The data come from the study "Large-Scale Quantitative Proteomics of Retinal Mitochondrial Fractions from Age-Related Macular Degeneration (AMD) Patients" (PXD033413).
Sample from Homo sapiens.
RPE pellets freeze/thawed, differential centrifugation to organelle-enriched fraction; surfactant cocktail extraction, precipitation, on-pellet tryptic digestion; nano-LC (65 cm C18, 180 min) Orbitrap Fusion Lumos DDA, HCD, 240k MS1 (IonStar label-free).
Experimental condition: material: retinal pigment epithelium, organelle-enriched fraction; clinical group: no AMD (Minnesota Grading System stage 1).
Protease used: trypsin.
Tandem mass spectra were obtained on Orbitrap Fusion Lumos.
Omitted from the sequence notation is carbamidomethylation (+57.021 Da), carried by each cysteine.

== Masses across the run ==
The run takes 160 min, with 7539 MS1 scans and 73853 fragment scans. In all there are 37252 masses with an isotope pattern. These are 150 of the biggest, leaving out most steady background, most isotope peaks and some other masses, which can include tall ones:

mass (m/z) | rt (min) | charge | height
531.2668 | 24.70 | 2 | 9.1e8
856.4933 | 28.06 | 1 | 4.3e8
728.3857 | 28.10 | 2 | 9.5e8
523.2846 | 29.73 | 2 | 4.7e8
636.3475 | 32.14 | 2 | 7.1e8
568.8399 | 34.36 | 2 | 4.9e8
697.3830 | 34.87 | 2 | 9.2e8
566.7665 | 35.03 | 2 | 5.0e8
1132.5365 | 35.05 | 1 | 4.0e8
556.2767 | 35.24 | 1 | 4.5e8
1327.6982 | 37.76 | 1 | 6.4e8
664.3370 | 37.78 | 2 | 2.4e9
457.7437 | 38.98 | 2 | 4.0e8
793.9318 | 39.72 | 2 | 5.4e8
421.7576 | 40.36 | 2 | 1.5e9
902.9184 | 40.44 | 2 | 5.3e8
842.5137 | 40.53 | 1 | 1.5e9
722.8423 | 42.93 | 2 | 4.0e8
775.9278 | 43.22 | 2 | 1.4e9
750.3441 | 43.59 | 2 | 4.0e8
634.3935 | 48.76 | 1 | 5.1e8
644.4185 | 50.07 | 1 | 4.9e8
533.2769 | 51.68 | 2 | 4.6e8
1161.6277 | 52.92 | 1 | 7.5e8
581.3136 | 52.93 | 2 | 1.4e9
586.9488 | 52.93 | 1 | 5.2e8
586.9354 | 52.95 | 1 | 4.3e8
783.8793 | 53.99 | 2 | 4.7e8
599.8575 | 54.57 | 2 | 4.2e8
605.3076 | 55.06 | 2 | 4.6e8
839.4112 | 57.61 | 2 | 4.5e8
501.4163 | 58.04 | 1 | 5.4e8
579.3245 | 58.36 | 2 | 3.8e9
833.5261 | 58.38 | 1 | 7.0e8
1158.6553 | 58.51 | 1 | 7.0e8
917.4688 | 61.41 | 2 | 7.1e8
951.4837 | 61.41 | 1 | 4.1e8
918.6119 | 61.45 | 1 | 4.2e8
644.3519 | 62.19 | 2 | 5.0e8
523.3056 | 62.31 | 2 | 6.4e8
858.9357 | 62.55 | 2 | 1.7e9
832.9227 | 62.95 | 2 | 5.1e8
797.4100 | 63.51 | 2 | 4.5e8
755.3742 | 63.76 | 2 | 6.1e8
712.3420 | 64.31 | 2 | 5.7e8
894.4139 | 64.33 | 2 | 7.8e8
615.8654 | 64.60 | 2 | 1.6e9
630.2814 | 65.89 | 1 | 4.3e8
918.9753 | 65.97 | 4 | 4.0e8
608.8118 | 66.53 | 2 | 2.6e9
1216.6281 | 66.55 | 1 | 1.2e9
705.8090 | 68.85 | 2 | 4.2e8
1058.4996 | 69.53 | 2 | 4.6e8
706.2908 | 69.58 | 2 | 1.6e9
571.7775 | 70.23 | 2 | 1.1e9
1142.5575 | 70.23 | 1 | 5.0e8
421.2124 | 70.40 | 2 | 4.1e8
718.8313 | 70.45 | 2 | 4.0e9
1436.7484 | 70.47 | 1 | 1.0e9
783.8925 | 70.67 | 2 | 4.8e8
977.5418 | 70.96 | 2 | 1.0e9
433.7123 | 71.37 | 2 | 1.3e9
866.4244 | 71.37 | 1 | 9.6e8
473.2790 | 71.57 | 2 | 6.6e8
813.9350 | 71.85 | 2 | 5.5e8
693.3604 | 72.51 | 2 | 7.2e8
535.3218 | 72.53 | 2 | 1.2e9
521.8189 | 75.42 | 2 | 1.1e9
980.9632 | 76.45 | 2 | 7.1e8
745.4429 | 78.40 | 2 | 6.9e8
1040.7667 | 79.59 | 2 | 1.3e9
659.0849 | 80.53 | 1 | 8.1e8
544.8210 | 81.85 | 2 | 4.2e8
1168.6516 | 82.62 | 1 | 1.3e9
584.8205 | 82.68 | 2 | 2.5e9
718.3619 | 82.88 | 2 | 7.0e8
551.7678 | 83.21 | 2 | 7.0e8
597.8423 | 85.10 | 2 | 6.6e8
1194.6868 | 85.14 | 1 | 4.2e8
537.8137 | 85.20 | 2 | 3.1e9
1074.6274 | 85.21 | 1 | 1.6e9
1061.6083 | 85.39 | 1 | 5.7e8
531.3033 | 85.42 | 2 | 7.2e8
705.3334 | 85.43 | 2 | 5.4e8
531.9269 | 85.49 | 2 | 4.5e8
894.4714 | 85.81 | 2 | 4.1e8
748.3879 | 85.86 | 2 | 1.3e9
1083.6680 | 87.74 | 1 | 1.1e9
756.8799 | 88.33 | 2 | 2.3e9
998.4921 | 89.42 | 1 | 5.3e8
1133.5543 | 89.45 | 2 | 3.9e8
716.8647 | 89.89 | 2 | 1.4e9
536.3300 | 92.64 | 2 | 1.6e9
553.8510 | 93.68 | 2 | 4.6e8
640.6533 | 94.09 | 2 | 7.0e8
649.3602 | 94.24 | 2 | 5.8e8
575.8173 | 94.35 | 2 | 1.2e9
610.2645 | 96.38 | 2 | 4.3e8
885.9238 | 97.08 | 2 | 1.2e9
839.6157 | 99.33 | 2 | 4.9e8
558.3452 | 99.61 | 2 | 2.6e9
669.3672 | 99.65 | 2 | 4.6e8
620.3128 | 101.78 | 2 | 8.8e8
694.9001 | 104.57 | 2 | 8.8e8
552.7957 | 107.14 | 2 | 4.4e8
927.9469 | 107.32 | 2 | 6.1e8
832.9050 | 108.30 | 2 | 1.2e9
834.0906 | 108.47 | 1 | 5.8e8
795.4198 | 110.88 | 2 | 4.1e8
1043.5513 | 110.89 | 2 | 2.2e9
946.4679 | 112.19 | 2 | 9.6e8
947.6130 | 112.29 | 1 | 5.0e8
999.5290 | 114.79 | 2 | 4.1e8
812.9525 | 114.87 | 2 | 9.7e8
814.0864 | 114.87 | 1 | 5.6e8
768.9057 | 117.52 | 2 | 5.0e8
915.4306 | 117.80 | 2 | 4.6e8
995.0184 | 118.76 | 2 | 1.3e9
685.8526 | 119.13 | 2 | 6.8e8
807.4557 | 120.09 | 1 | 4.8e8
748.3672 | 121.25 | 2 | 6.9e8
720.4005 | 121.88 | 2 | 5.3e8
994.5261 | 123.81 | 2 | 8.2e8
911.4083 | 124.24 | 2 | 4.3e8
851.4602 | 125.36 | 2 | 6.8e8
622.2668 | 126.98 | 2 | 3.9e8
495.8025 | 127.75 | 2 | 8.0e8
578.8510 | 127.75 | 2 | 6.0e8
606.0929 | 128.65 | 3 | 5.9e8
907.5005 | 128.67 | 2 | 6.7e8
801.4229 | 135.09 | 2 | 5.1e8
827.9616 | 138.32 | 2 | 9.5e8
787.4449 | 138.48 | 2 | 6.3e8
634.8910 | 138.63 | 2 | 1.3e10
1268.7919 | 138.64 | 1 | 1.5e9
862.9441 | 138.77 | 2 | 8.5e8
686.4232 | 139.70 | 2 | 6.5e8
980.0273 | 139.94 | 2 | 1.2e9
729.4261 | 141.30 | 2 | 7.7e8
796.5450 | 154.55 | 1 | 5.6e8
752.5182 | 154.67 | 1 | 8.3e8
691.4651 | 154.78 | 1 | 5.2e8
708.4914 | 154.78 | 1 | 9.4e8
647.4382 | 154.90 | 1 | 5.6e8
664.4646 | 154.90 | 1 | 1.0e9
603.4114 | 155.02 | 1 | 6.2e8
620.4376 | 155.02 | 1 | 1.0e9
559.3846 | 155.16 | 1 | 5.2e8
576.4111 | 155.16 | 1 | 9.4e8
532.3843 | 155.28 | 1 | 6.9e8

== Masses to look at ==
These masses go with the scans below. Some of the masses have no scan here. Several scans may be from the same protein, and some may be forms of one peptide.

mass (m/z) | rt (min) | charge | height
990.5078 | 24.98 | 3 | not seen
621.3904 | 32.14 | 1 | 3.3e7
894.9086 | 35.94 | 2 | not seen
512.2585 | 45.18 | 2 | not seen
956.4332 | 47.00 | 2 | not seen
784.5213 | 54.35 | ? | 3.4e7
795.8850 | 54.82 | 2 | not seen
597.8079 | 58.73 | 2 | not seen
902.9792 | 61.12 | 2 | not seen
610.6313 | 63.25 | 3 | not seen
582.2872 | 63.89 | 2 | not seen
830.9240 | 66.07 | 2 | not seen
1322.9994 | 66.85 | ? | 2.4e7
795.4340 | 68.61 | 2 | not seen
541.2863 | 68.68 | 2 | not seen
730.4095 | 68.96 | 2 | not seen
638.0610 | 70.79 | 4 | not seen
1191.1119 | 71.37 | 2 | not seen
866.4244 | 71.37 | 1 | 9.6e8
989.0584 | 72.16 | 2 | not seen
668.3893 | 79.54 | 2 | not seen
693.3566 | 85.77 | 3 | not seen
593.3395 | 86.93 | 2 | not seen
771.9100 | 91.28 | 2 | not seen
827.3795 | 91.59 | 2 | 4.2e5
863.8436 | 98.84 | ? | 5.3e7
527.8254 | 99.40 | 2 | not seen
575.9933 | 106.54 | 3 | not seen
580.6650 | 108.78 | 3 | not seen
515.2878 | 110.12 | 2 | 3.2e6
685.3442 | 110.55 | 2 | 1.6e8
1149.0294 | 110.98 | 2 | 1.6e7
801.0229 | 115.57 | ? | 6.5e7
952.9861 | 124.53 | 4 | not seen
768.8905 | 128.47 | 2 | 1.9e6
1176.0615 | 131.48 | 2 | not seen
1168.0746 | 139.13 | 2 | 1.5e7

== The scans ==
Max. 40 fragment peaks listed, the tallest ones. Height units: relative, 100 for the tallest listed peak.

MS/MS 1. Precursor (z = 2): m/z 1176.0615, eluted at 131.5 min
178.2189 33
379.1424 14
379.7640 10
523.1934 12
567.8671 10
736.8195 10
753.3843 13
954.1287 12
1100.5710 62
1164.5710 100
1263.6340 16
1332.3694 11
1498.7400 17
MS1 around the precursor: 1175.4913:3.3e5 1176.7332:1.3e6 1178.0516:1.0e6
Shortlist:
* AFCSFQIYAVPWQGTM[+15.9949]TLSK (prob. 60%)
From: Cystatin-C (CST3, P01034), if the peptide is right
Matched peaks:
1164.57  y_10
1100.57  y_10-CH4SO
1263.63  y_11
379.14  b_3
753.38  y_7
523.19  internal CSFQ

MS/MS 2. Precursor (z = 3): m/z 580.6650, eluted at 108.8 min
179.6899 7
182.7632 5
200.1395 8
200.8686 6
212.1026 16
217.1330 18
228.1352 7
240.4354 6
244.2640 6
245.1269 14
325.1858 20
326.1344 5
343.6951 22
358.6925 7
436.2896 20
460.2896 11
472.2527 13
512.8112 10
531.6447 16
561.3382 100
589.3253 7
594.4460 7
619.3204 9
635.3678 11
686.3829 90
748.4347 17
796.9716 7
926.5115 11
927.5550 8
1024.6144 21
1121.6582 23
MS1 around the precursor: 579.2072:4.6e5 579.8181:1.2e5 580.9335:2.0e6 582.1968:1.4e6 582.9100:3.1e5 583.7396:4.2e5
Shortlist:
* FPNLFPPLKPETVAR[+14.0157] (prob. 70%)
* FPNLFPPLKPE[+14.0157]TVAR (prob. 15%)
From: Short-chain dehydrogenase/reductase 3 (DHRS3, O75911)
Matched peaks for the leading candidate:
561.34  y_10^2
686.38  y_6
1121.66  y_10
343.70  y_6^2
1024.61  y_9
325.19  internal PNL
436.29  internal PPLK
217.13  a_2
748.43  y_13^2
212.10  internal PN
531.64  y_14^3
245.13  b_2
472.25  b_4
460.29  y_4
926.51  b_8
512.81  y_9^2
619.32  b_5
200.14  internal NL-CO
927.56  y_8
796.97  y_14^2
228.14  internal NL
589.33  y_5

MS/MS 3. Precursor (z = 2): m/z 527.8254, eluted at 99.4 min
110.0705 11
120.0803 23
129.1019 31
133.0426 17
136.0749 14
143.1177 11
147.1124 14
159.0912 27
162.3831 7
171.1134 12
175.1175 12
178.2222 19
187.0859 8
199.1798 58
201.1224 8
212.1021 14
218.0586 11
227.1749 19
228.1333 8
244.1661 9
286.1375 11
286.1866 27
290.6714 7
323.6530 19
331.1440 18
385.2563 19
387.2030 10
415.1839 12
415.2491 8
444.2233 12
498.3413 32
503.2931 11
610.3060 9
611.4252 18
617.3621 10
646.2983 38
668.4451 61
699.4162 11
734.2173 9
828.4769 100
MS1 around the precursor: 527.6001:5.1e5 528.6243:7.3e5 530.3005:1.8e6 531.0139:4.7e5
Shortlist:
* LLCGLLVPR[+14.0157] (prob. 75%)
From: Membrane frizzled-related protein (MFRP, Q9BY79), if the peptide is right
Matched peaks:
828.48  y_7
668.45  y_6
199.18  a_2
498.34  y_4
286.19  y_2
385.26  y_3
227.17  b_2
611.43  y_5
331.14  internal LCG
133.04  imm(C(cam))
444.22  b_4
171.11  internal GL
143.12  internal GL-CO
218.06  internal CG
387.20  b_3

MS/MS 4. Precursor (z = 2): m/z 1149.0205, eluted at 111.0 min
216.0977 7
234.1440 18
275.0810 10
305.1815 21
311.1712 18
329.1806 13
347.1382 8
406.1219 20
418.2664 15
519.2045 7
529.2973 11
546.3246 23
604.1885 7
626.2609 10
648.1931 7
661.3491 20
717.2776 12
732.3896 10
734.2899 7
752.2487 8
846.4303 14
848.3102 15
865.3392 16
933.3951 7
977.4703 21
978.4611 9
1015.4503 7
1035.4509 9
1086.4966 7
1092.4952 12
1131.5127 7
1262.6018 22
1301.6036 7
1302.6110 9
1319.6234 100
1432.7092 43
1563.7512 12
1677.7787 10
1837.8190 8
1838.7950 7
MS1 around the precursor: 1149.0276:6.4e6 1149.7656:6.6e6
Shortlist:
* ISQMCNMLGLGDMNADQLASK (prob. 99%)
From: ATPase GET3 (GET3, O43681)
Matched peaks:
1319.62  y_13
1432.71  y_14
546.32  y_5
1262.60  y_12
305.18  y_3
977.47  y_9
406.12  internal MCN
661.35  y_6
311.17  b_3-H2O
234.14  y_2
865.34  b_7
848.31  b_7-NH3
418.27  y_4
846.43  y_8
329.18  b_3
1563.75  y_15
717.28  b_6-NH3
1092.50  y_10
529.30  y_5-NH3
1677.78  y_16
732.39  y_7
275.08  internal CN
1035.45  b_9
1302.61  y_13-NH3
1837.82  y_17
347.14  internal SQM
519.20  internal CNML
734.29  b_6
216.10  internal SQ
1301.60  y_13-H2O

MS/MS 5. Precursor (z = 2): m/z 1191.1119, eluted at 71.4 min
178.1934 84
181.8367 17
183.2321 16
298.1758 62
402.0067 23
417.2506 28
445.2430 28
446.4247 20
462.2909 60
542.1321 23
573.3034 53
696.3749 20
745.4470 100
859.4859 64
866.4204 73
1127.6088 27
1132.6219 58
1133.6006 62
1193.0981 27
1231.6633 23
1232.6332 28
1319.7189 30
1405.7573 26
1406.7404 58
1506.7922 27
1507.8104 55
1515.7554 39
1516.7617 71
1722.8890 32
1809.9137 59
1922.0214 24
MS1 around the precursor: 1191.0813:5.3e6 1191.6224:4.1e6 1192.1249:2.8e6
Shortlist:
* TPVFQSSQTSSVSSVNPSVTTIK (prob. 90%)
From: Golgin subfamily A member 5 (GOLGA5, Q8TBA6)
Matched peaks:
745.45  y_7
859.49  y_8
298.18  b_3
462.29  y_4
1132.62  y_11
573.30  b_5
445.24  b_4
417.25  a_4
1506.79  y_15
1405.76  y_14

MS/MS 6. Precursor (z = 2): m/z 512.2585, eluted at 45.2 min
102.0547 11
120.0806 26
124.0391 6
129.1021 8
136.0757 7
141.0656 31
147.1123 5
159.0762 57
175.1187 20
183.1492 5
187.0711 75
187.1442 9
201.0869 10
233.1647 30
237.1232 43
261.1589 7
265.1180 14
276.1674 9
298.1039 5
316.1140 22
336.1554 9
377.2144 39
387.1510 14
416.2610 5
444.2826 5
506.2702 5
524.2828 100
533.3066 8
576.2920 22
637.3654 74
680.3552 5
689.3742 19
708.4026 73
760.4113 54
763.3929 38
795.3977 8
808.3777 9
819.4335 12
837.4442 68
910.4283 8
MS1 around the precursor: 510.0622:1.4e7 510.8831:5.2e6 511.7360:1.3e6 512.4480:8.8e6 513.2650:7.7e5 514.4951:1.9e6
Shortlist:
* GEEALFTTR (prob. 99%)
From: Translocation protein SEC62 (SEC62, Q99442)
Matched peaks:
524.28  y_4
187.07  b_2
637.37  y_5
708.40  y_6
837.44  y_7
159.08  a_2
377.21  y_3
233.16  internal LF-CO
120.08  imm(F)
316.11  b_3
175.12  y_1
387.15  b_4
819.43  y_7-H2O
102.05  imm(E)
201.09  internal EA
276.17  y_2
261.16  internal LF
506.27  y_4-H2O
298.10  b_3-H2O

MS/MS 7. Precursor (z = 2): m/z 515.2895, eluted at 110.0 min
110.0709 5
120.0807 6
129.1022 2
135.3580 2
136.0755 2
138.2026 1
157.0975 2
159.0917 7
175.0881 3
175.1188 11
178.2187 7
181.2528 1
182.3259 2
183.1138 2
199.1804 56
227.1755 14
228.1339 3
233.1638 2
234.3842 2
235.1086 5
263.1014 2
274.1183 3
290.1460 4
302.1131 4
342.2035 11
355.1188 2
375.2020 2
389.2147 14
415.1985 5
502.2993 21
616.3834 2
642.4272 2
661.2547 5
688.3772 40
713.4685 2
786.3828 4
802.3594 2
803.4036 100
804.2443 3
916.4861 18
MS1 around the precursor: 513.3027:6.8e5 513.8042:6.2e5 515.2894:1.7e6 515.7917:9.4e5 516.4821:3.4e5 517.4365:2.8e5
Shortlist:
* LLDWLVDR (prob. 99%)
From: CDK5 regulatory subunit-associated protein 3 (CDK5RAP3, Q96JB5)
Matched peaks:
803.40  y_6
199.18  a_2
688.38  y_5
502.30  y_4
916.49  y_7
227.18  b_2
389.21  y_3
175.12  y_1
342.20  b_3
159.09  imm(W)
415.20  internal LDW
302.11  internal DW
290.15  y_2
786.38  y_6-NH3
274.12  internal DW-CO

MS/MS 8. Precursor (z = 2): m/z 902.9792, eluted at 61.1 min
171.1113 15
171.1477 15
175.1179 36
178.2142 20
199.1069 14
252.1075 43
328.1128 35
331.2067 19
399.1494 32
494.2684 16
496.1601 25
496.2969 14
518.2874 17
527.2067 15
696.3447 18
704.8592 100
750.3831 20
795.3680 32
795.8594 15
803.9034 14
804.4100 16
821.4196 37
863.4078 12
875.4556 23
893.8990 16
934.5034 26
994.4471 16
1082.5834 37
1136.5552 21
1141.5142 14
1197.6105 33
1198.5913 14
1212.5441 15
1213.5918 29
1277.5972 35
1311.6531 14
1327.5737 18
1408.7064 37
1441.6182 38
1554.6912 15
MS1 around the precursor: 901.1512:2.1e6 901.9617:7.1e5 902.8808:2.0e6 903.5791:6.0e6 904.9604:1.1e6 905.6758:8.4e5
Shortlist:
* VVPTPNN[+0.9840]GSTELVALHR (prob. 90%)
From: Endoplasmic reticulum transmembrane helix translocase (ATP13A1, Q9HD20)
Matched peaks:
704.86  y_13^2
1082.58  y_10
1408.71  y_13
175.12  y_1
1197.61  y_11
696.34  y_13-NH3^2
804.41  y_15^2 isotope
171.15  a_2
496.30  y_4
1311.65  y_12
803.90  y_15^2

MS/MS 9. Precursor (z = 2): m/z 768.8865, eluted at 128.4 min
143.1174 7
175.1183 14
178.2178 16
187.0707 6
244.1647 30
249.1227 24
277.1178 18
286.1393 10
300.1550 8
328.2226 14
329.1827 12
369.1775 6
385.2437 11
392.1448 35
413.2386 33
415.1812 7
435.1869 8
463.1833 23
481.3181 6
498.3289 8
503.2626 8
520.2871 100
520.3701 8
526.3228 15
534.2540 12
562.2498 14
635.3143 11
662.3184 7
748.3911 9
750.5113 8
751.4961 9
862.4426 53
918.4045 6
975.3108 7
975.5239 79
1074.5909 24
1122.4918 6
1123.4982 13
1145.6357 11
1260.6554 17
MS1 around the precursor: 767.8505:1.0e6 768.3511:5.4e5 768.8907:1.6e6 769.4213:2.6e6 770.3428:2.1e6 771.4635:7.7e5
Shortlist:
* FEDAVINLDPFTR (prob. 99%)
From: Intermembrane lipid transfer protein VPS13D (VPS13D, Q5THJ4)
Matched peaks:
520.29  y_4
975.52  y_8
862.44  y_7
392.14  b_3
1074.59  y_9
249.12  a_2
463.18  b_4
277.12  b_2
1260.66  y_11
175.12  y_1
562.25  b_5
534.25  a_5
1145.64  y_10
635.31  y_5
286.14  internal DAV
748.39  y_6
503.26  y_4-NH3
435.19  a_4
415.18  internal EDAV
187.07  internal DA

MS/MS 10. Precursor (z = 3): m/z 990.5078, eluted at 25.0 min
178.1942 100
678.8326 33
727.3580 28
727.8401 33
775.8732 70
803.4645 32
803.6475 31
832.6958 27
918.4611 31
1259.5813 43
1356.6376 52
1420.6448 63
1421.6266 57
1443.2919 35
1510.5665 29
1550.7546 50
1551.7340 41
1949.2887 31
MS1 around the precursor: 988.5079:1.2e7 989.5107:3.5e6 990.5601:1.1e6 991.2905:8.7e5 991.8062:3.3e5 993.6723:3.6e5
Shortlist: not identified

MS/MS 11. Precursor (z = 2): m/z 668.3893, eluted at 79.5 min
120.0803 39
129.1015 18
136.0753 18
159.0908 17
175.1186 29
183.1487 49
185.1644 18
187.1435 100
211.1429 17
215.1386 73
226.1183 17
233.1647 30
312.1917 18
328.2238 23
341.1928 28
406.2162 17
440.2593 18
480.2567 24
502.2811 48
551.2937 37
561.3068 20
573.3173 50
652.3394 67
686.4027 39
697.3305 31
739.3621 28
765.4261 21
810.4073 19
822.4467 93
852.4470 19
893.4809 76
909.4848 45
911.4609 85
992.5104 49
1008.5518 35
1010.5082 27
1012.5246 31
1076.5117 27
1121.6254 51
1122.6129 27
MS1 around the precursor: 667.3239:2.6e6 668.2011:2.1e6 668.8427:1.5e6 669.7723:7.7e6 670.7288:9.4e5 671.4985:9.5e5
Shortlist:
* TILVNNAAVVHGK (prob. 85%)
From: Short-chain dehydrogenase/reductase 3 (DHRS3, O75911)
Matched peaks:
187.14  a_2
215.14  b_2
1121.63  y_11
909.48  y_9
1008.55  y_10
341.19  y_3
328.22  b_3
440.26  y_4
129.10  y_1-H2O

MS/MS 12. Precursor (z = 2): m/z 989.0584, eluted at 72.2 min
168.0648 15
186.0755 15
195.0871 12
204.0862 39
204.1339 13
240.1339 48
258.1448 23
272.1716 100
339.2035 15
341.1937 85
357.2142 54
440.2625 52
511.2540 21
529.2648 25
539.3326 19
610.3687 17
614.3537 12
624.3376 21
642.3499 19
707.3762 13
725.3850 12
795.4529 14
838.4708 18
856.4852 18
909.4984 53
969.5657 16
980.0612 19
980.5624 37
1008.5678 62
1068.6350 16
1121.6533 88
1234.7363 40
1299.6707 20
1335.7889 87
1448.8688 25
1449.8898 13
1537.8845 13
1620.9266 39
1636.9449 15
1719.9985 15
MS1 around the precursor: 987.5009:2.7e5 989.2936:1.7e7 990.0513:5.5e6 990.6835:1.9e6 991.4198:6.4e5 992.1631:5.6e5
Relative to scan 11, this peptide measures about 641.34 Da heavier. Shared peaks include scan 11's y_3, y_4, y_9 and y_10. Shifted by that mass: scan 11's b_2 to 856.49 (b_8 here), b_3 to 969.57 (b_9 here).
Shortlist:
* EKVGDITILVNNAAVVHGK (prob. 99%)
From: Short-chain dehydrogenase/reductase 3 (DHRS3, O75911)
Matched peaks:
1121.65  y_11
1335.79  y_13
341.19  y_3
1008.57  y_10
357.21  b_3
909.50  y_9
440.26  y_4
240.13  b_2-H2O
1234.74  y_12
1620.93  y_16
980.56  prec-NH3^2
1448.87  y_14
529.26  b_5
258.14  b_2
511.25  b_5-H2O
624.34  b_6-H2O
980.06  prec-H2O^2
642.35  b_6
539.33  y_5
856.49  b_8
838.47  b_8-H2O
610.37  y_6
1068.64  b_10
969.57  b_9
1636.94  b_16
1720.00  y_17
339.20  b_3-H2O
795.45  y_8
204.13  y_2
1537.88  b_15
614.35  a_6
195.09  internal HG
725.39  b_7-H2O

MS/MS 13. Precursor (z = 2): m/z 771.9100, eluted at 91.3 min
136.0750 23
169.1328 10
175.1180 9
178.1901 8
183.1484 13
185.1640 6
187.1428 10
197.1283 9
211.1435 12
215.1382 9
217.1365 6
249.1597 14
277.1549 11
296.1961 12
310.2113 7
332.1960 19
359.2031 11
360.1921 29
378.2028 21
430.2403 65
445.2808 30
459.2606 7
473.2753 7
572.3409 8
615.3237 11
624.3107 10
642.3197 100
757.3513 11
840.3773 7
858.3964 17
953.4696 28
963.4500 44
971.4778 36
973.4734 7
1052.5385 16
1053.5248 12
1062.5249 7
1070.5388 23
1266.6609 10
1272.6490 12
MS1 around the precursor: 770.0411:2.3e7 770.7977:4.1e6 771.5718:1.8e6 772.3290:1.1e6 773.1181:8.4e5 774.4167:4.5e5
Shortlist: unassigned

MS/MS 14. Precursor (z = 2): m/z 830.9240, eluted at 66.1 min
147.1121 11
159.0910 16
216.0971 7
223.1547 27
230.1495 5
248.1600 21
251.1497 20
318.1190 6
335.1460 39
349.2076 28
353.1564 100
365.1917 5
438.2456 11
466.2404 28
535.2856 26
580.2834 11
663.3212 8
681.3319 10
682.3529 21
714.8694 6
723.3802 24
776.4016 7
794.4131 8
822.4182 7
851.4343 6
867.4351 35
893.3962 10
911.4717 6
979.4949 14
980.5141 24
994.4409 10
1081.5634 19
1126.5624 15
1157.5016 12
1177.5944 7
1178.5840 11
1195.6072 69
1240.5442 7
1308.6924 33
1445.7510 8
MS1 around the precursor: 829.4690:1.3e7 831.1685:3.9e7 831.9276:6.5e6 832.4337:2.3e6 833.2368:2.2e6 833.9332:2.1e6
Shortlist:
* SQHINTLGQFWTTK (prob. 99%)
From: Short-chain dehydrogenase/reductase 3 (DHRS3, O75911)
Matched peaks:
353.16  b_3
1195.61  y_10
335.15  b_3-H2O
867.44  y_7
1308.69  y_11
466.24  b_4
349.21  y_3
223.15  internal HI-CO
535.29  y_4
723.38  y_12^2
980.51  y_8
682.35  y_5
248.16  y_2
251.15  internal HI
1081.56  y_9
159.09  imm(W)
1126.56  b_10
979.49  b_9
147.11  y_1
1178.58  y_10-NH3
580.28  b_5
438.25  a_4
681.33  b_6
1445.75  y_12
663.32  b_6-H2O
794.41  b_7
822.42  prec-NH3^2
1177.59  y_10-H2O
216.10  b_2
776.40  b_7-H2O
714.87  y_12-NH3^2
851.43  b_8
230.15  y_2-H2O
365.19  internal HIN

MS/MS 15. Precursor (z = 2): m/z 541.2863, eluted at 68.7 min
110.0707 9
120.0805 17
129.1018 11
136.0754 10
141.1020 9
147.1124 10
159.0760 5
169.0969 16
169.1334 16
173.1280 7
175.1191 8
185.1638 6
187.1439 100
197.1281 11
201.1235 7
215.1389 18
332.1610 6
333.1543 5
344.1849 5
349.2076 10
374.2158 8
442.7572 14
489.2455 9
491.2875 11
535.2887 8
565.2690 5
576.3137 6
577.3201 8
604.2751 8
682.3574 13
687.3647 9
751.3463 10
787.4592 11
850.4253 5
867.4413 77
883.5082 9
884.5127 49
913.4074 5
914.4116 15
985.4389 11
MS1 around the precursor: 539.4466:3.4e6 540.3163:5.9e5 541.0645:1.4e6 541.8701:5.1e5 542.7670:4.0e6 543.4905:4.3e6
Compared with scan 14, this peptide measures about 579.28 Da lighter. Recurring here: scan 14's y_1, y_3, y_4, y_5 and y_7. Shifted by that mass: scan 14's b_7 to 215.14 (b_2 here).
Shortlist:
* TLGQFWTTK (prob. 99%)
From: Short-chain dehydrogenase/reductase 3 (DHRS3, O75911)
Matched peaks:
187.14  a_2
867.44  y_7
215.14  b_2
120.08  imm(F)
682.36  y_5
197.13  b_2-H2O
129.10  y_1-H2O
349.21  y_3
147.11  y_1
535.29  y_4
333.15  internal GQF

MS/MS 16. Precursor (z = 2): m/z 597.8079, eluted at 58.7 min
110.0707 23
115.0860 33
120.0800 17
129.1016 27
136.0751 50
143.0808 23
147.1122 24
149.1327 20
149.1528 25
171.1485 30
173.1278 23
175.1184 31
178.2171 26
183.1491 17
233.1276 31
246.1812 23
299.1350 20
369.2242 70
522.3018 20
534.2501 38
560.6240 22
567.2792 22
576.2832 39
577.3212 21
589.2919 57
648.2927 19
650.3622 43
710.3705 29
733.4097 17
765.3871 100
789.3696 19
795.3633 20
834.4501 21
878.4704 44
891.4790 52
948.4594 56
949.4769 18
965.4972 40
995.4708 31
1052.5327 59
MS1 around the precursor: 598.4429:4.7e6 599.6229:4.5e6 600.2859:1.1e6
Shortlist:
* AASSIDQFSIR (prob. 99%)
From: Golgin subfamily A member 5 (GOLGA5, Q8TBA6)
Matched peaks:
765.39  y_6
1052.53  y_9
589.29  prec-NH3^2
878.47  y_7
650.36  y_5
965.50  y_8
115.09  a_2
175.12  y_1
143.08  b_2
299.14  b_4-H2O
522.30  y_4
120.08  imm(F)

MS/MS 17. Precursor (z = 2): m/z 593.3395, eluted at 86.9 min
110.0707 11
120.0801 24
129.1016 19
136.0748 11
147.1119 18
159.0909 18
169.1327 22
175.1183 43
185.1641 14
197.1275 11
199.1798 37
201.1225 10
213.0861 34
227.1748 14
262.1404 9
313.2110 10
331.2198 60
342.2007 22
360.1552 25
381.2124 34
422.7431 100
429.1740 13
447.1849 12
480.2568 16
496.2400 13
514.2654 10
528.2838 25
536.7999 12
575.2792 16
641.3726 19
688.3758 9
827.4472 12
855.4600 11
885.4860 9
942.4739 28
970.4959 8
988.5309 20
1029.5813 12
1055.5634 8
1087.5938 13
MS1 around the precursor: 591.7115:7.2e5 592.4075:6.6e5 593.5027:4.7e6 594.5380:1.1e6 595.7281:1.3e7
Against scan 7, this peptide measures about 156.10 Da heavier. Recurring here: that scan's b_2, b_3 and y_1.
Shortlist:
* LLDWLVDRR (prob. 99%)
From: CDK5 regulatory subunit-associated protein 3 (CDK5RAP3, Q96JB5)
Matched peaks:
422.74  y_6^2
331.22  y_2
175.12  y_1
199.18  a_2
942.47  y_7-NH3
528.28  b_4
342.20  b_3
641.37  b_5
159.09  imm(W)
480.26  y_7^2
227.17  b_2
827.45  y_6-NH3
536.80  y_8^2
855.46  b_7
514.27  internal DWLV
313.21  y_2-H2O
1055.56  y_8-NH3

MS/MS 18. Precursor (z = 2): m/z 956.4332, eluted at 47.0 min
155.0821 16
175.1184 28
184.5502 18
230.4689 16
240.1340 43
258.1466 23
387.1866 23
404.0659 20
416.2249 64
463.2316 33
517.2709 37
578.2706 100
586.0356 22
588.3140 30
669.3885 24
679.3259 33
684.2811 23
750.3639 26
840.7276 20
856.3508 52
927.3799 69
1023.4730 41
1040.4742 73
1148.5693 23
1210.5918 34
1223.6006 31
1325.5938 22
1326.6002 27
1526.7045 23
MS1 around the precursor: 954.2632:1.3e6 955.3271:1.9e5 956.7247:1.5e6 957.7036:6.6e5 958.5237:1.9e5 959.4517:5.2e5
Shortlist:
* EKEAEDGIIAYDDCGVK (prob. 99%)
From: Cold shock domain-containing protein E1 (CSDE1, O75534)
Matched peaks:
578.27  y_5
1040.47  y_9
927.38  y_8
856.35  y_7
240.13  b_2-H2O
1210.59  y_11
463.23  y_4
1326.60  y_12 isotope
387.19  b_3
258.15  b_2
684.28  b_6-H2O
1325.59  y_12

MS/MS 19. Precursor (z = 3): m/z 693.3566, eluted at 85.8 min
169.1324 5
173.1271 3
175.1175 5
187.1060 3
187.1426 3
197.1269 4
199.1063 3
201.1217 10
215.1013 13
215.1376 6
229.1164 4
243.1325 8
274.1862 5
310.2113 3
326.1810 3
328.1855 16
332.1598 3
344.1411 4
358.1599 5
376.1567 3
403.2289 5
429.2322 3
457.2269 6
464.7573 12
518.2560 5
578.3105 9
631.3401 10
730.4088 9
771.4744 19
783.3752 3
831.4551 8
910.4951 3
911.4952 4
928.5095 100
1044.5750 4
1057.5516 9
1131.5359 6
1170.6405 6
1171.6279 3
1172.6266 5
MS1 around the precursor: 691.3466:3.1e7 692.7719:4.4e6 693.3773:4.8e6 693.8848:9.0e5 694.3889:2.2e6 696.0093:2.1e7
Shortlist:
* KPVLFSFQPNHFFNNNK (prob. 60%)
From: Intermembrane lipid transfer protein VPS13A (VPS13A, Q96RL7), if the peptide is right
Matched peaks:
1131.54  y_9
1044.58  b_9
783.38  y_6

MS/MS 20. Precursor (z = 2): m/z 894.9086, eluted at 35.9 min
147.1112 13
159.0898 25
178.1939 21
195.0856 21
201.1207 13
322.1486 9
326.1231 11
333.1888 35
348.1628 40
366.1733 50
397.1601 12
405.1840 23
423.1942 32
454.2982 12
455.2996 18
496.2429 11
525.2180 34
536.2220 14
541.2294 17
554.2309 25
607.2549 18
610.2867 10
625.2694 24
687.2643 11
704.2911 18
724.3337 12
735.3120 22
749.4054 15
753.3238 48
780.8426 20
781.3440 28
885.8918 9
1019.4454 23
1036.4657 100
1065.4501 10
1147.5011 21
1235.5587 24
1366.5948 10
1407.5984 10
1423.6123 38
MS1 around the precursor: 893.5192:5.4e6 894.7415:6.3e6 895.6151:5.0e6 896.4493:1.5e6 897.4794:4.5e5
Shortlist:
* EVHGMAQPSQNNYWK (prob. 99%)
From: Stromal cell-derived factor 2 (SDF2, Q99470)
Matched peaks:
1036.47  y_8
366.17  b_3
753.32  b_7
348.16  b_3-H2O
1423.61  y_12
333.19  y_2
423.19  b_4
781.34  y_13^2 isotope
554.23  b_5
159.09  imm(W)
625.27  b_6
1235.56  y_10
1019.45  y_8-NH3
405.18  b_4-H2O
735.31  b_7-H2O
195.09  internal HG
1147.50  y_9-NH3
780.84  y_13^2
704.29  internal PSQNNY
607.25  b_6-H2O
541.23  internal PSQNN
536.22  b_5-H2O
147.11  y_1
201.12  a_2
724.33  y_5
397.16  internal HGMA
496.24  y_3
326.12  internal HGM
1366.59  y_11
610.29  y_4
1065.45  b_10
885.89  prec-H2O^2

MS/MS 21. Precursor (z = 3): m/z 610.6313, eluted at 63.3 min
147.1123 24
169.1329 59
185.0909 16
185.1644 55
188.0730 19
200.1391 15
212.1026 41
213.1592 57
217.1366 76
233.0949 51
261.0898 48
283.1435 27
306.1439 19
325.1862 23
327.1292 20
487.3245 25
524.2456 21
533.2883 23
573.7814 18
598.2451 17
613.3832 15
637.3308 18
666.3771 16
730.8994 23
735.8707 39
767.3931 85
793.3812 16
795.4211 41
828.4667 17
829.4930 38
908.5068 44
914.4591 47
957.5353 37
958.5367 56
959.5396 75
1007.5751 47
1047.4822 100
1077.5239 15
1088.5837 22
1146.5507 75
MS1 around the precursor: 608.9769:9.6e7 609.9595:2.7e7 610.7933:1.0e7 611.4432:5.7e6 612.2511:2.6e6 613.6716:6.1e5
Shortlist:
* IMDPNIVGSEHYD[+14.0157]VAR (prob. 25%)
* IMDPNIVGSEHYDVAR[+14.0157] (prob. 10%)
From: ATP synthase F(1) complex subunit beta, mitochondrial (ATP5F1B, P06576), if the peptide is right
Matched peaks for the leading candidate:
1047.48  y_9
217.14  a_2
1146.55  y_10
735.87  y_13^2
325.19  internal PNI
524.25  y_9^2
327.13  internal DPN
573.78  y_10^2
637.33  y_5
793.38  y_14^2

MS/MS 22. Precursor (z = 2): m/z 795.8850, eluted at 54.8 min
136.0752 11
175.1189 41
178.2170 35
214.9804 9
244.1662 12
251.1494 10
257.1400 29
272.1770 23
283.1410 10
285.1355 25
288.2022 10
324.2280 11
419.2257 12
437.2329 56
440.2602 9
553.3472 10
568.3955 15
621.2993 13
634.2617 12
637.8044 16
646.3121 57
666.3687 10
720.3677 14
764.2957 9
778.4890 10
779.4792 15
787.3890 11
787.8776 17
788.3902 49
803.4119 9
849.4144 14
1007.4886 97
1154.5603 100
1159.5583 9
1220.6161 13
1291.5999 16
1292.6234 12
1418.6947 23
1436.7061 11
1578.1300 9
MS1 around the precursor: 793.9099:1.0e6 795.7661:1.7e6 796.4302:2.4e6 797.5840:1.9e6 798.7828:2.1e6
Shortlist:
* WIHFGTEVTNSSGR (prob. 99%)
From: Membrane-associated phosphatidylinositol transfer protein 1 (PITPNM1, O00562)
Matched peaks:
1154.56  y_11
1007.49  y_10
646.31  y_12^2
437.23  b_3
175.12  y_1
257.14  internal HF-CO
285.14  internal HF
272.18  a_2
1291.60  y_12
637.80  y_12-NH3^2
849.41  y_8
720.37  y_7
621.30  y_6
419.23  b_3-H2O
787.39  prec-NH3^2

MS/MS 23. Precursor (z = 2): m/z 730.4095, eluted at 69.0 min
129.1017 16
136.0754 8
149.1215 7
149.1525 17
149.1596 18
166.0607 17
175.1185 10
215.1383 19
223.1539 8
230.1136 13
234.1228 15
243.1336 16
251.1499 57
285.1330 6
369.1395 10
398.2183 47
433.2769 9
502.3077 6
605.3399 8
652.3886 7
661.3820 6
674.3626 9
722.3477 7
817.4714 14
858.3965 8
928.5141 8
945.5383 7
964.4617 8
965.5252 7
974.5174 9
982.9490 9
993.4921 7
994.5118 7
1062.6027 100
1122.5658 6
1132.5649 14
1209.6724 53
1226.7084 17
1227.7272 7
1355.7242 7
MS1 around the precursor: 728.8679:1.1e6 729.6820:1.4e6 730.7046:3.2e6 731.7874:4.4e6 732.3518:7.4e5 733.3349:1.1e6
Shortlist:
* IHFPEALGHVALR (prob. 90%)
From: Membrane-associated phosphatidylinositol transfer protein 1 (PITPNM1, O00562)
Matched peaks:
1062.60  y_10
251.15  b_2
1209.67  y_11
398.22  b_3
175.12  y_1
605.34  y_11^2
223.15  a_2
652.39  y_6
285.13  internal HF

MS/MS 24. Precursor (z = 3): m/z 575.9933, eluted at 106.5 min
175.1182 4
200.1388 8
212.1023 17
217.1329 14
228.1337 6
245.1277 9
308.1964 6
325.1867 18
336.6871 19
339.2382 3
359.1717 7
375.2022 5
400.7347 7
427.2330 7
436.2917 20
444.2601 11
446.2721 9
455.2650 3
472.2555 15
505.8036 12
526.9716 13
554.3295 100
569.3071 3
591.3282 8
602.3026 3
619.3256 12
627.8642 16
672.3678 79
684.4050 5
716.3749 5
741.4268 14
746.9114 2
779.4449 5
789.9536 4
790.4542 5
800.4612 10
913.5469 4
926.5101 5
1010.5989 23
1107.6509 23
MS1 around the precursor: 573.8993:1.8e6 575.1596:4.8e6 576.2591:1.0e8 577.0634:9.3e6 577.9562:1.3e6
Shortlist:
* FPNLFPPLKPETVAR (prob. 99%)
From: Short-chain dehydrogenase/reductase 3 (DHRS3, O75911)
Matched peaks:
554.33  y_10^2
672.37  y_6
1107.65  y_10
1010.60  y_9
436.29  internal PPLK
336.69  y_6^2
325.19  internal PNL
212.10  internal PN
627.86  y_11^2
472.26  b_4
741.43  y_13^2
217.13  a_2
526.97  y_14^3
505.80  y_9^2
619.33  b_5
444.26  a_4
800.46  y_7
446.27  y_4
245.13  b_2
200.14  internal NL-CO
591.33  a_5
400.73  y_7^2
359.17  b_3
308.20  internal PPL
228.13  internal NL
926.51  b_8
790.45  y_14^2 isotope
375.20  internal NLF
684.41  y_12^2
716.37  b_6
175.12  y_1
789.95  y_14^2
913.55  y_8
339.24  internal PLK
602.30  b_5-NH3
569.31  internal PNLFP
455.27  internal LFPP

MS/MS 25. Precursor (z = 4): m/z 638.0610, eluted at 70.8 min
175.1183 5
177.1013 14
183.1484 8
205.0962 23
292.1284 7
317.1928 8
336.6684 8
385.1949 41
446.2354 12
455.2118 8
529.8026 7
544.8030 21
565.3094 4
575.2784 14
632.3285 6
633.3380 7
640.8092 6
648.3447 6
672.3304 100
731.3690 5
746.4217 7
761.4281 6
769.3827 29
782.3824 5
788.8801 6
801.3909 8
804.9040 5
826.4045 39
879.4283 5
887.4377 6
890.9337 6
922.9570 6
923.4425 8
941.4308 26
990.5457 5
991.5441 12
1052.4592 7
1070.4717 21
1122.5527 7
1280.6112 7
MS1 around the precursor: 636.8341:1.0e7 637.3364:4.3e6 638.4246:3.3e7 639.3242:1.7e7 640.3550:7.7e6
Shortlist:
* FGSADNIAHLKDPLEDGPPEEAAR (prob. 99%)
From: Transmembrane and coiled-coil domains protein 2 (TMCC2, O75069)
Matched peaks:
672.33  y_6
385.19  y_7^2
826.40  y_8
769.38  y_7
941.43  y_9
205.10  b_2
1070.47  y_10
177.10  a_2
575.28  y_5
446.24  y_4
336.67  y_6^2
801.39  y_23^3
455.21  internal DPLE
317.19  y_3
1280.61  y_12
1052.46  y_10-H2O
292.13  b_3
640.81  y_12^2
922.96  y_17^2
887.44  y_16^2
890.93  b_17^2
175.12  y_1
782.38  y_22^3
804.90  b_15^2

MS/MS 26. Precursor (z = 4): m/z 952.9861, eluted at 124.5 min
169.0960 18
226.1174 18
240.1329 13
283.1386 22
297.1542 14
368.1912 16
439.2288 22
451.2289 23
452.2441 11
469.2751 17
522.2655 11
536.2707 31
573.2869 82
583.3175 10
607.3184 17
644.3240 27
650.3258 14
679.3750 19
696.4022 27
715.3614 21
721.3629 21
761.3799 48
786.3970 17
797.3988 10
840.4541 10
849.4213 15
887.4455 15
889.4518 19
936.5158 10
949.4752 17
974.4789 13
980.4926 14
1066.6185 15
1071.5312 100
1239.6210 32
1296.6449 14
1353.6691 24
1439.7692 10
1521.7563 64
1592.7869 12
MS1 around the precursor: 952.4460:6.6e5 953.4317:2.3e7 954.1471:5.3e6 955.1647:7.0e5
Shortlist: unassigned

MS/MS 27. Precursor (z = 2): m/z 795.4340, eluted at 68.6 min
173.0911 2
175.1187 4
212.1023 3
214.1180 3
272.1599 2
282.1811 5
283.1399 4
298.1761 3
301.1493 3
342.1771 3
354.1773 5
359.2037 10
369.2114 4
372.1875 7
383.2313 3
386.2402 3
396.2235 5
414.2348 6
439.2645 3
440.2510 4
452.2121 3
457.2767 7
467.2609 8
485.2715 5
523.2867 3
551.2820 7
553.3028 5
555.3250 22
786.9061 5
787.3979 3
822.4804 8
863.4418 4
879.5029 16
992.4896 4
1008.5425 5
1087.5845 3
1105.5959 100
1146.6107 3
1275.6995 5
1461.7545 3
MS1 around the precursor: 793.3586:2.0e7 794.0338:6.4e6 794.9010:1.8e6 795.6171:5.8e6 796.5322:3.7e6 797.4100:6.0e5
Shortlist:
* AAATGLPEGPAVPVPSR (prob. 99%)
From: Zinc transporter ZIP11 (SLC39A11, Q8N1S5)
Matched peaks:
1105.60  y_11
555.33  y_5
879.50  y_9
359.20  y_3
822.48  y_8
467.26  b_6-H2O
457.28  a_6
372.19  b_5
551.28  internal PEGPAV
1275.70  y_13
354.18  b_5-H2O
553.30  y_11^2
485.27  b_6
1008.54  y_10
175.12  y_1
440.25  y_9^2
369.21  internal TGLP
342.18  y_3-NH3
301.15  internal AATG
1087.58  y_11-H2O
214.12  b_3
452.21  internal PEGPA
173.09  internal AT
272.16  internal TGL

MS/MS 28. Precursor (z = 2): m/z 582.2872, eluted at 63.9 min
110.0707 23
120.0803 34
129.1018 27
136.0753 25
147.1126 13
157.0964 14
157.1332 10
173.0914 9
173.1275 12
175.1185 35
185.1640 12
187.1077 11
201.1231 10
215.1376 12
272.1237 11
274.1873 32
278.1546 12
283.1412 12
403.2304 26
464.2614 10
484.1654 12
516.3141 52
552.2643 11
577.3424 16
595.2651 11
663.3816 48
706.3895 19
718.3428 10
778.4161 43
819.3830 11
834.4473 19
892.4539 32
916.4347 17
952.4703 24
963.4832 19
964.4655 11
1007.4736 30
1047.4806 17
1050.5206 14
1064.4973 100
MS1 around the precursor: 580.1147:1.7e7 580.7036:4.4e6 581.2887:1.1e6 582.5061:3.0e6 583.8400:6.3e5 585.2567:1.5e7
Shortlist:
* VGDNDFLEVR (prob. 99%)
From: GTP-binding protein 1 (GTPBP1, O00178)
Matched peaks:
1064.50  y_9
516.31  y_4
663.38  y_5
778.42  y_6
175.12  y_1
120.08  imm(F)
274.19  y_2
892.45  y_7
1007.47  y_8
129.10  a_2
403.23  y_3
1047.48  y_9-NH3
157.10  b_2
484.17  b_5-NH3
272.12  b_3

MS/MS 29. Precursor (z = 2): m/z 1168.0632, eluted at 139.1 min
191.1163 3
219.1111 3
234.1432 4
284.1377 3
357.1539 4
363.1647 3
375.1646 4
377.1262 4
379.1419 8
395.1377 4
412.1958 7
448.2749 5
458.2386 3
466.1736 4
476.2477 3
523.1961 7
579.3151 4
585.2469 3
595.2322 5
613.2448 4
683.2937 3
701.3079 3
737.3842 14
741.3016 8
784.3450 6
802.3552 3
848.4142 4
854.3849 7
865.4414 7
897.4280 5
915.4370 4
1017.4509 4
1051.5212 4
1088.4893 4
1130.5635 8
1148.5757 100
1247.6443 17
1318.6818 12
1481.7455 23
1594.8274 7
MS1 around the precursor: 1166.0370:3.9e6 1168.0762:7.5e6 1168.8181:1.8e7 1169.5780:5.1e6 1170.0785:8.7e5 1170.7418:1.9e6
Shortlist:
* AFCSFQIYAVPWQGTMTLSK (prob. 99%)
From: Cystatin-C (CST3, P01034)
Matched peaks:
1148.58  y_10
1481.75  y_13
1247.64  y_11
737.38  y_7
1318.68  y_12
1130.56  y_10-H2O
741.30  b_6
379.14  b_3
865.44  y_8
854.38  b_7
412.20  internal PWQ
1594.83  y_14
523.20  internal CSFQ
595.23  b_5-H2O
448.27  y_4
377.13  internal FCS-H2O
848.41  y_8-NH3
395.14  internal FCS
1051.52  y_9
579.32  y_5
466.17  b_4
1088.49  b_9
234.14  y_2
1017.45  b_8
613.24  b_5
476.25  internal SFQI
363.16  internal SFQ
219.11  b_2
191.12  a_2
701.31  internal PWQGTM
585.25  a_5
284.14  internal PW

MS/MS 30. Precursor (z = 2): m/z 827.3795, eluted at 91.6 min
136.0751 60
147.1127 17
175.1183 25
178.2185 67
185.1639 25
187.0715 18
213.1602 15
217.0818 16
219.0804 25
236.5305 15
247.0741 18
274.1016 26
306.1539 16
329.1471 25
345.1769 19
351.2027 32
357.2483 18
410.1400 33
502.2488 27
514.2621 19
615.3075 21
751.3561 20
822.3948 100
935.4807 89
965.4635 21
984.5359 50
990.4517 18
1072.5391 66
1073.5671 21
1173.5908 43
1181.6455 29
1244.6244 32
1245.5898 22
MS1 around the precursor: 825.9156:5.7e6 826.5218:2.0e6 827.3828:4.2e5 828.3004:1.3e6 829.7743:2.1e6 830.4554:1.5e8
Shortlist:
* DMYATHLASGMLGMR (prob. 99%)
From: Epididymis-specific alpha-mannosidase (MAN2B2, Q9Y2E5)
Matched peaks:
822.39  y_8
935.48  y_9
1072.54  y_10
136.08  imm(Y)
1173.59  y_11
410.14  b_3
1244.62  y_12
175.12  y_1
219.08  a_2
751.36  y_7
247.07  b_2
990.45  b_9
306.15  y_2

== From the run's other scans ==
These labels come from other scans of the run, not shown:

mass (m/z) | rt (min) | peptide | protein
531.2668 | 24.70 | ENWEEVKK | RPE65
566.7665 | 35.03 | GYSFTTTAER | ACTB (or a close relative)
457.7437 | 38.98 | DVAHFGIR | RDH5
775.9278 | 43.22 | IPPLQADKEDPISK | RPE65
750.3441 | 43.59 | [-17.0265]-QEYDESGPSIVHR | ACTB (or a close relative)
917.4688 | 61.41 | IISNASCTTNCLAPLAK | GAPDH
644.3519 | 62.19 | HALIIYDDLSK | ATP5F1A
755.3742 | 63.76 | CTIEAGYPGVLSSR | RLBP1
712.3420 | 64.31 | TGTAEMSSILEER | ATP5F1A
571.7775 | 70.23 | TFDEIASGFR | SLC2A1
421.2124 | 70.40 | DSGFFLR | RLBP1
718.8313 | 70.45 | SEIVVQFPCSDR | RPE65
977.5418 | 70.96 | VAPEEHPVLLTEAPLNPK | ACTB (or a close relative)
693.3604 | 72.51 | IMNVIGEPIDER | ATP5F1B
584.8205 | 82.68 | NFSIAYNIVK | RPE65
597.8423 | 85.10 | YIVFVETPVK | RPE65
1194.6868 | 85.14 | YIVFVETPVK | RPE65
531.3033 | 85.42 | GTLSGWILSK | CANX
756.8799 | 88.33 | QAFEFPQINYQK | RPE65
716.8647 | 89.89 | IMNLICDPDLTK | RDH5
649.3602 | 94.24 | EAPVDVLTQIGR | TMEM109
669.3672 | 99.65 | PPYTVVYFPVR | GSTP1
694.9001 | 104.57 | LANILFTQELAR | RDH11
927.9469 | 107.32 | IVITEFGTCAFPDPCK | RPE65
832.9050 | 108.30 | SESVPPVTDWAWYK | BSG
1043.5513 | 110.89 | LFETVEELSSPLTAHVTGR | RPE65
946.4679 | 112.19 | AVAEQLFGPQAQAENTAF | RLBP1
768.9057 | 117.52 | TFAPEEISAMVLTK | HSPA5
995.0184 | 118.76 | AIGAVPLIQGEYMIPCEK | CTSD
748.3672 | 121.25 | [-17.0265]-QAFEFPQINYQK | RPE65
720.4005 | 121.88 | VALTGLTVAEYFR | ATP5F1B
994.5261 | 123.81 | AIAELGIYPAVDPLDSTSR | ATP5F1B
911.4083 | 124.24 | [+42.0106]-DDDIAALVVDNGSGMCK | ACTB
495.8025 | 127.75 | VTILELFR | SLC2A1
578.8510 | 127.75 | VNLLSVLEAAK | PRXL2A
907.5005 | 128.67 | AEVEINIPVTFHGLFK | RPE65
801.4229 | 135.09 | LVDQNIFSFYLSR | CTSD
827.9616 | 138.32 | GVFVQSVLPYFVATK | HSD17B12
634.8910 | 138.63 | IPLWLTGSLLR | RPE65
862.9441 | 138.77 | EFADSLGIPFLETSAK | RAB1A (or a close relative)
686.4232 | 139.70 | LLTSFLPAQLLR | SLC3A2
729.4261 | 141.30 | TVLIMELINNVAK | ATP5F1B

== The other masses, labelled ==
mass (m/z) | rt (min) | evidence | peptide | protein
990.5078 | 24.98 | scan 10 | unknown | -
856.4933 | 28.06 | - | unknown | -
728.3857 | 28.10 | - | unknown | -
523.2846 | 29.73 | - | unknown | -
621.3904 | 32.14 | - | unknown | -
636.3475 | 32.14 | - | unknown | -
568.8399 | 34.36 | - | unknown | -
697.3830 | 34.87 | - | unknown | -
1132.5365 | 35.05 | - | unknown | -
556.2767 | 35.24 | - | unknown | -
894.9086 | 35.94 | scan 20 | EVHGMAQPSQNNYWK | SDF2
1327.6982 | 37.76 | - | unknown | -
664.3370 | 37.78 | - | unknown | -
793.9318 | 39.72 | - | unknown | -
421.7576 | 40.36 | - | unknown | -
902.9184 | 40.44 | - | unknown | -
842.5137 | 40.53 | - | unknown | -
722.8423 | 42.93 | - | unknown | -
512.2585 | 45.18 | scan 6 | GEEALFTTR | SEC62
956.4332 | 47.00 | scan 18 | EKEAEDGIIAYDDCGVK | CSDE1
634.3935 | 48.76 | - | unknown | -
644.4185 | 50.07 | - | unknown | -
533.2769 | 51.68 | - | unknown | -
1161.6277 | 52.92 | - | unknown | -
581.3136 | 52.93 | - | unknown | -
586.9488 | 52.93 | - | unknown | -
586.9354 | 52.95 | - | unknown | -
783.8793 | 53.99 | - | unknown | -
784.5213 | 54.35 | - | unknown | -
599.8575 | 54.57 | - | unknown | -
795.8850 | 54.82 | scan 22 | WIHFGTEVTNSSGR | PITPNM1
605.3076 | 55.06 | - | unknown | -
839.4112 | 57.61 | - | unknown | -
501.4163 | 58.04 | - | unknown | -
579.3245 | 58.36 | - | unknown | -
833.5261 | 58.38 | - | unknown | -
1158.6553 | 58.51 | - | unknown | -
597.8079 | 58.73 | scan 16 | AASSIDQFSIR | GOLGA5
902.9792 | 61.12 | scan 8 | VVPTPNN[+0.9840]GSTELVALHR | ATP13A1
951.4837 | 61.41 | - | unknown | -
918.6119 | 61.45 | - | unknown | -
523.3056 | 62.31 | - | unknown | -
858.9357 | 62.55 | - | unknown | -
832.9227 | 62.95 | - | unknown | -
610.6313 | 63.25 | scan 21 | IMDPNIVGSEHYD[+14.0157]VAR (only a guess) | ATP5F1B, if the peptide is right
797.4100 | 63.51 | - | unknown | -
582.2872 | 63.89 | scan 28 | VGDNDFLEVR | GTPBP1
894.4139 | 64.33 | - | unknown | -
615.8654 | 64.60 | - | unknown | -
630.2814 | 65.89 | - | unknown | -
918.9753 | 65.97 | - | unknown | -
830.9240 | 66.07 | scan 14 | SQHINTLGQFWTTK | DHRS3
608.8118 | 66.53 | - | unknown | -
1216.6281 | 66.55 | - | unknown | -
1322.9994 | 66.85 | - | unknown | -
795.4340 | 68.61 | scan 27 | AAATGLPEGPAVPVPSR | SLC39A11
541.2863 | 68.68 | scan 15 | TLGQFWTTK | DHRS3
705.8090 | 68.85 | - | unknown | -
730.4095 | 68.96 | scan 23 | IHFPEALGHVALR | PITPNM1
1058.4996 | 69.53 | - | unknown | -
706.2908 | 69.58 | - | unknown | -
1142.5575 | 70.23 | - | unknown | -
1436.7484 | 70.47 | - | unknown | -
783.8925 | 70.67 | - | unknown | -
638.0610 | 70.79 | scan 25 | FGSADNIAHLKDPLEDGPPEEAAR | TMCC2
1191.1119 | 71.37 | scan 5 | TPVFQSSQTSSVSSVNPSVTTIK | GOLGA5
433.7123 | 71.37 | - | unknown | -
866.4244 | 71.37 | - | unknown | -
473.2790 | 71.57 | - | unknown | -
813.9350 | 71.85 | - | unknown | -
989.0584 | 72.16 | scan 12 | EKVGDITILVNNAAVVHGK | DHRS3
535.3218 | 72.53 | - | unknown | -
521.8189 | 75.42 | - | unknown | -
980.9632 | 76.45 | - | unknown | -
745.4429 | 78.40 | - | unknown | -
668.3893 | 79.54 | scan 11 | TILVNNAAVVHGK | DHRS3
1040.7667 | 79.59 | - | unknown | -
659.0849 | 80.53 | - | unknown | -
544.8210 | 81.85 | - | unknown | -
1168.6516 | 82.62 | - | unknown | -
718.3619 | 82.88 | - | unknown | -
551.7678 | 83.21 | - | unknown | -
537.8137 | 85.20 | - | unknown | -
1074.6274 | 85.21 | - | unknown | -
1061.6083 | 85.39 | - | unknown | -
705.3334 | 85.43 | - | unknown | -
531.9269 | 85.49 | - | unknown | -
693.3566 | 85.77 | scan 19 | KPVLFSFQPNHFFNNNK (uncertain) | VPS13A, if the peptide is right
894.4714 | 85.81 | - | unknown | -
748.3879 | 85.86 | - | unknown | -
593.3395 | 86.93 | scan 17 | LLDWLVDRR | CDK5RAP3
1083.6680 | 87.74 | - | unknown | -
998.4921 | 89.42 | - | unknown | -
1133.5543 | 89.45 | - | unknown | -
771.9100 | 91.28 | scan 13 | unknown | -
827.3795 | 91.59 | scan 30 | DMYATHLASGMLGMR | MAN2B2
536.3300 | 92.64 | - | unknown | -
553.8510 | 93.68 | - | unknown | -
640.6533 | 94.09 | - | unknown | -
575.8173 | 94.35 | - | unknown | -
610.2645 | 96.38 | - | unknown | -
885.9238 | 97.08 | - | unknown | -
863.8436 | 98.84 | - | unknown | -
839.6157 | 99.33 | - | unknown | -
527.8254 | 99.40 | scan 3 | LLCGLLVPR[+14.0157] (uncertain) | MFRP, if the peptide is right
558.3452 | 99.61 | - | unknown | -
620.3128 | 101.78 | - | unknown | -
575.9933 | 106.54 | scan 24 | FPNLFPPLKPETVAR | DHRS3
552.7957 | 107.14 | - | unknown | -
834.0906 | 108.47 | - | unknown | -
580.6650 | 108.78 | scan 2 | FPNLFPPLKPETVAR[+14.0157] (site uncertain) | DHRS3
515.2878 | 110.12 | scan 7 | LLDWLVDR | CDK5RAP3
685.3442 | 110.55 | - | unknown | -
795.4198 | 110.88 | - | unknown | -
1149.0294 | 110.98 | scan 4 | ISQMCNMLGLGDMNADQLASK | GET3
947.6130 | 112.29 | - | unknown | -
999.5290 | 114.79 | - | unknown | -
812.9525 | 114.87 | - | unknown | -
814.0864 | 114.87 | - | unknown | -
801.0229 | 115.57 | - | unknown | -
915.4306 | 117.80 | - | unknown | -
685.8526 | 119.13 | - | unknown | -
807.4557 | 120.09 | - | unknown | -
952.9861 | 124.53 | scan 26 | unknown | -
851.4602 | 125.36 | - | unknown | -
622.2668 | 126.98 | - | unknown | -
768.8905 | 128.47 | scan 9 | FEDAVINLDPFTR | VPS13D
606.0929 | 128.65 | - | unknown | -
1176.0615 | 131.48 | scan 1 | AFCSFQIYAVPWQGTM[+15.9949]TLSK (uncertain) | CST3, if the peptide is right
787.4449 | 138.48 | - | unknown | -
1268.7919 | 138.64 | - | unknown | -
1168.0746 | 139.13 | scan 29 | AFCSFQIYAVPWQGTMTLSK | CST3
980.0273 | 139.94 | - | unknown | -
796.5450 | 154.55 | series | probably a PEG-type polymer or detergent, one of a series 44.026 Da apart in neutral mass | -
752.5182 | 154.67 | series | probably a PEG-type polymer or detergent, one of a series 44.026 Da apart in neutral mass | -
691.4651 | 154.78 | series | probably a PEG-type polymer or detergent, one of a series 44.026 Da apart in neutral mass | -
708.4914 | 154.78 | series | probably a PEG-type polymer or detergent, one of a series 44.026 Da apart in neutral mass | -
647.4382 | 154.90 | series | probably a PEG-type polymer or detergent, one of a series 44.026 Da apart in neutral mass | -
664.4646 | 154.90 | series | probably a PEG-type polymer or detergent, one of a series 44.026 Da apart in neutral mass | -
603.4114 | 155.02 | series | probably a PEG-type polymer or detergent, one of a series 44.026 Da apart in neutral mass | -
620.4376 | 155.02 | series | probably a PEG-type polymer or detergent, one of a series 44.026 Da apart in neutral mass | -
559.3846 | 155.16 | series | probably a PEG-type polymer or detergent, one of a series 44.026 Da apart in neutral mass | -
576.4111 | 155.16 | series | probably a PEG-type polymer or detergent, one of a series 44.026 Da apart in neutral mass | -
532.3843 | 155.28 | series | probably a PEG-type polymer or detergent, one of a series 44.026 Da apart in neutral mass | -

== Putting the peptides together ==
- Scans 2, 11, 12, 14, 15 and 24: 5 peptides of Short-chain dehydrogenase/reductase 3 (DHRS3, O75911). These scans cover residues 112-130, 143-156 and 234-248 of its 302 residues.
- Scans 5 and 16: 2 peptides of Golgin subfamily A member 5 (GOLGA5, Q8TBA6). These scans cover residues 147-169 and 676-686 of its 731 residues.
- Scans 7 and 17: 2 peptides of CDK5 regulatory subunit-associated protein 3 (CDK5RAP3, Q96JB5). These scans cover residues 16-24 of its 506 residues.
- Scans 22 and 23: 2 peptides of Membrane-associated phosphatidylinositol transfer protein 1 (PITPNM1, O00562). These scans cover residues 466-478 and 967-980 of its 1244 residues.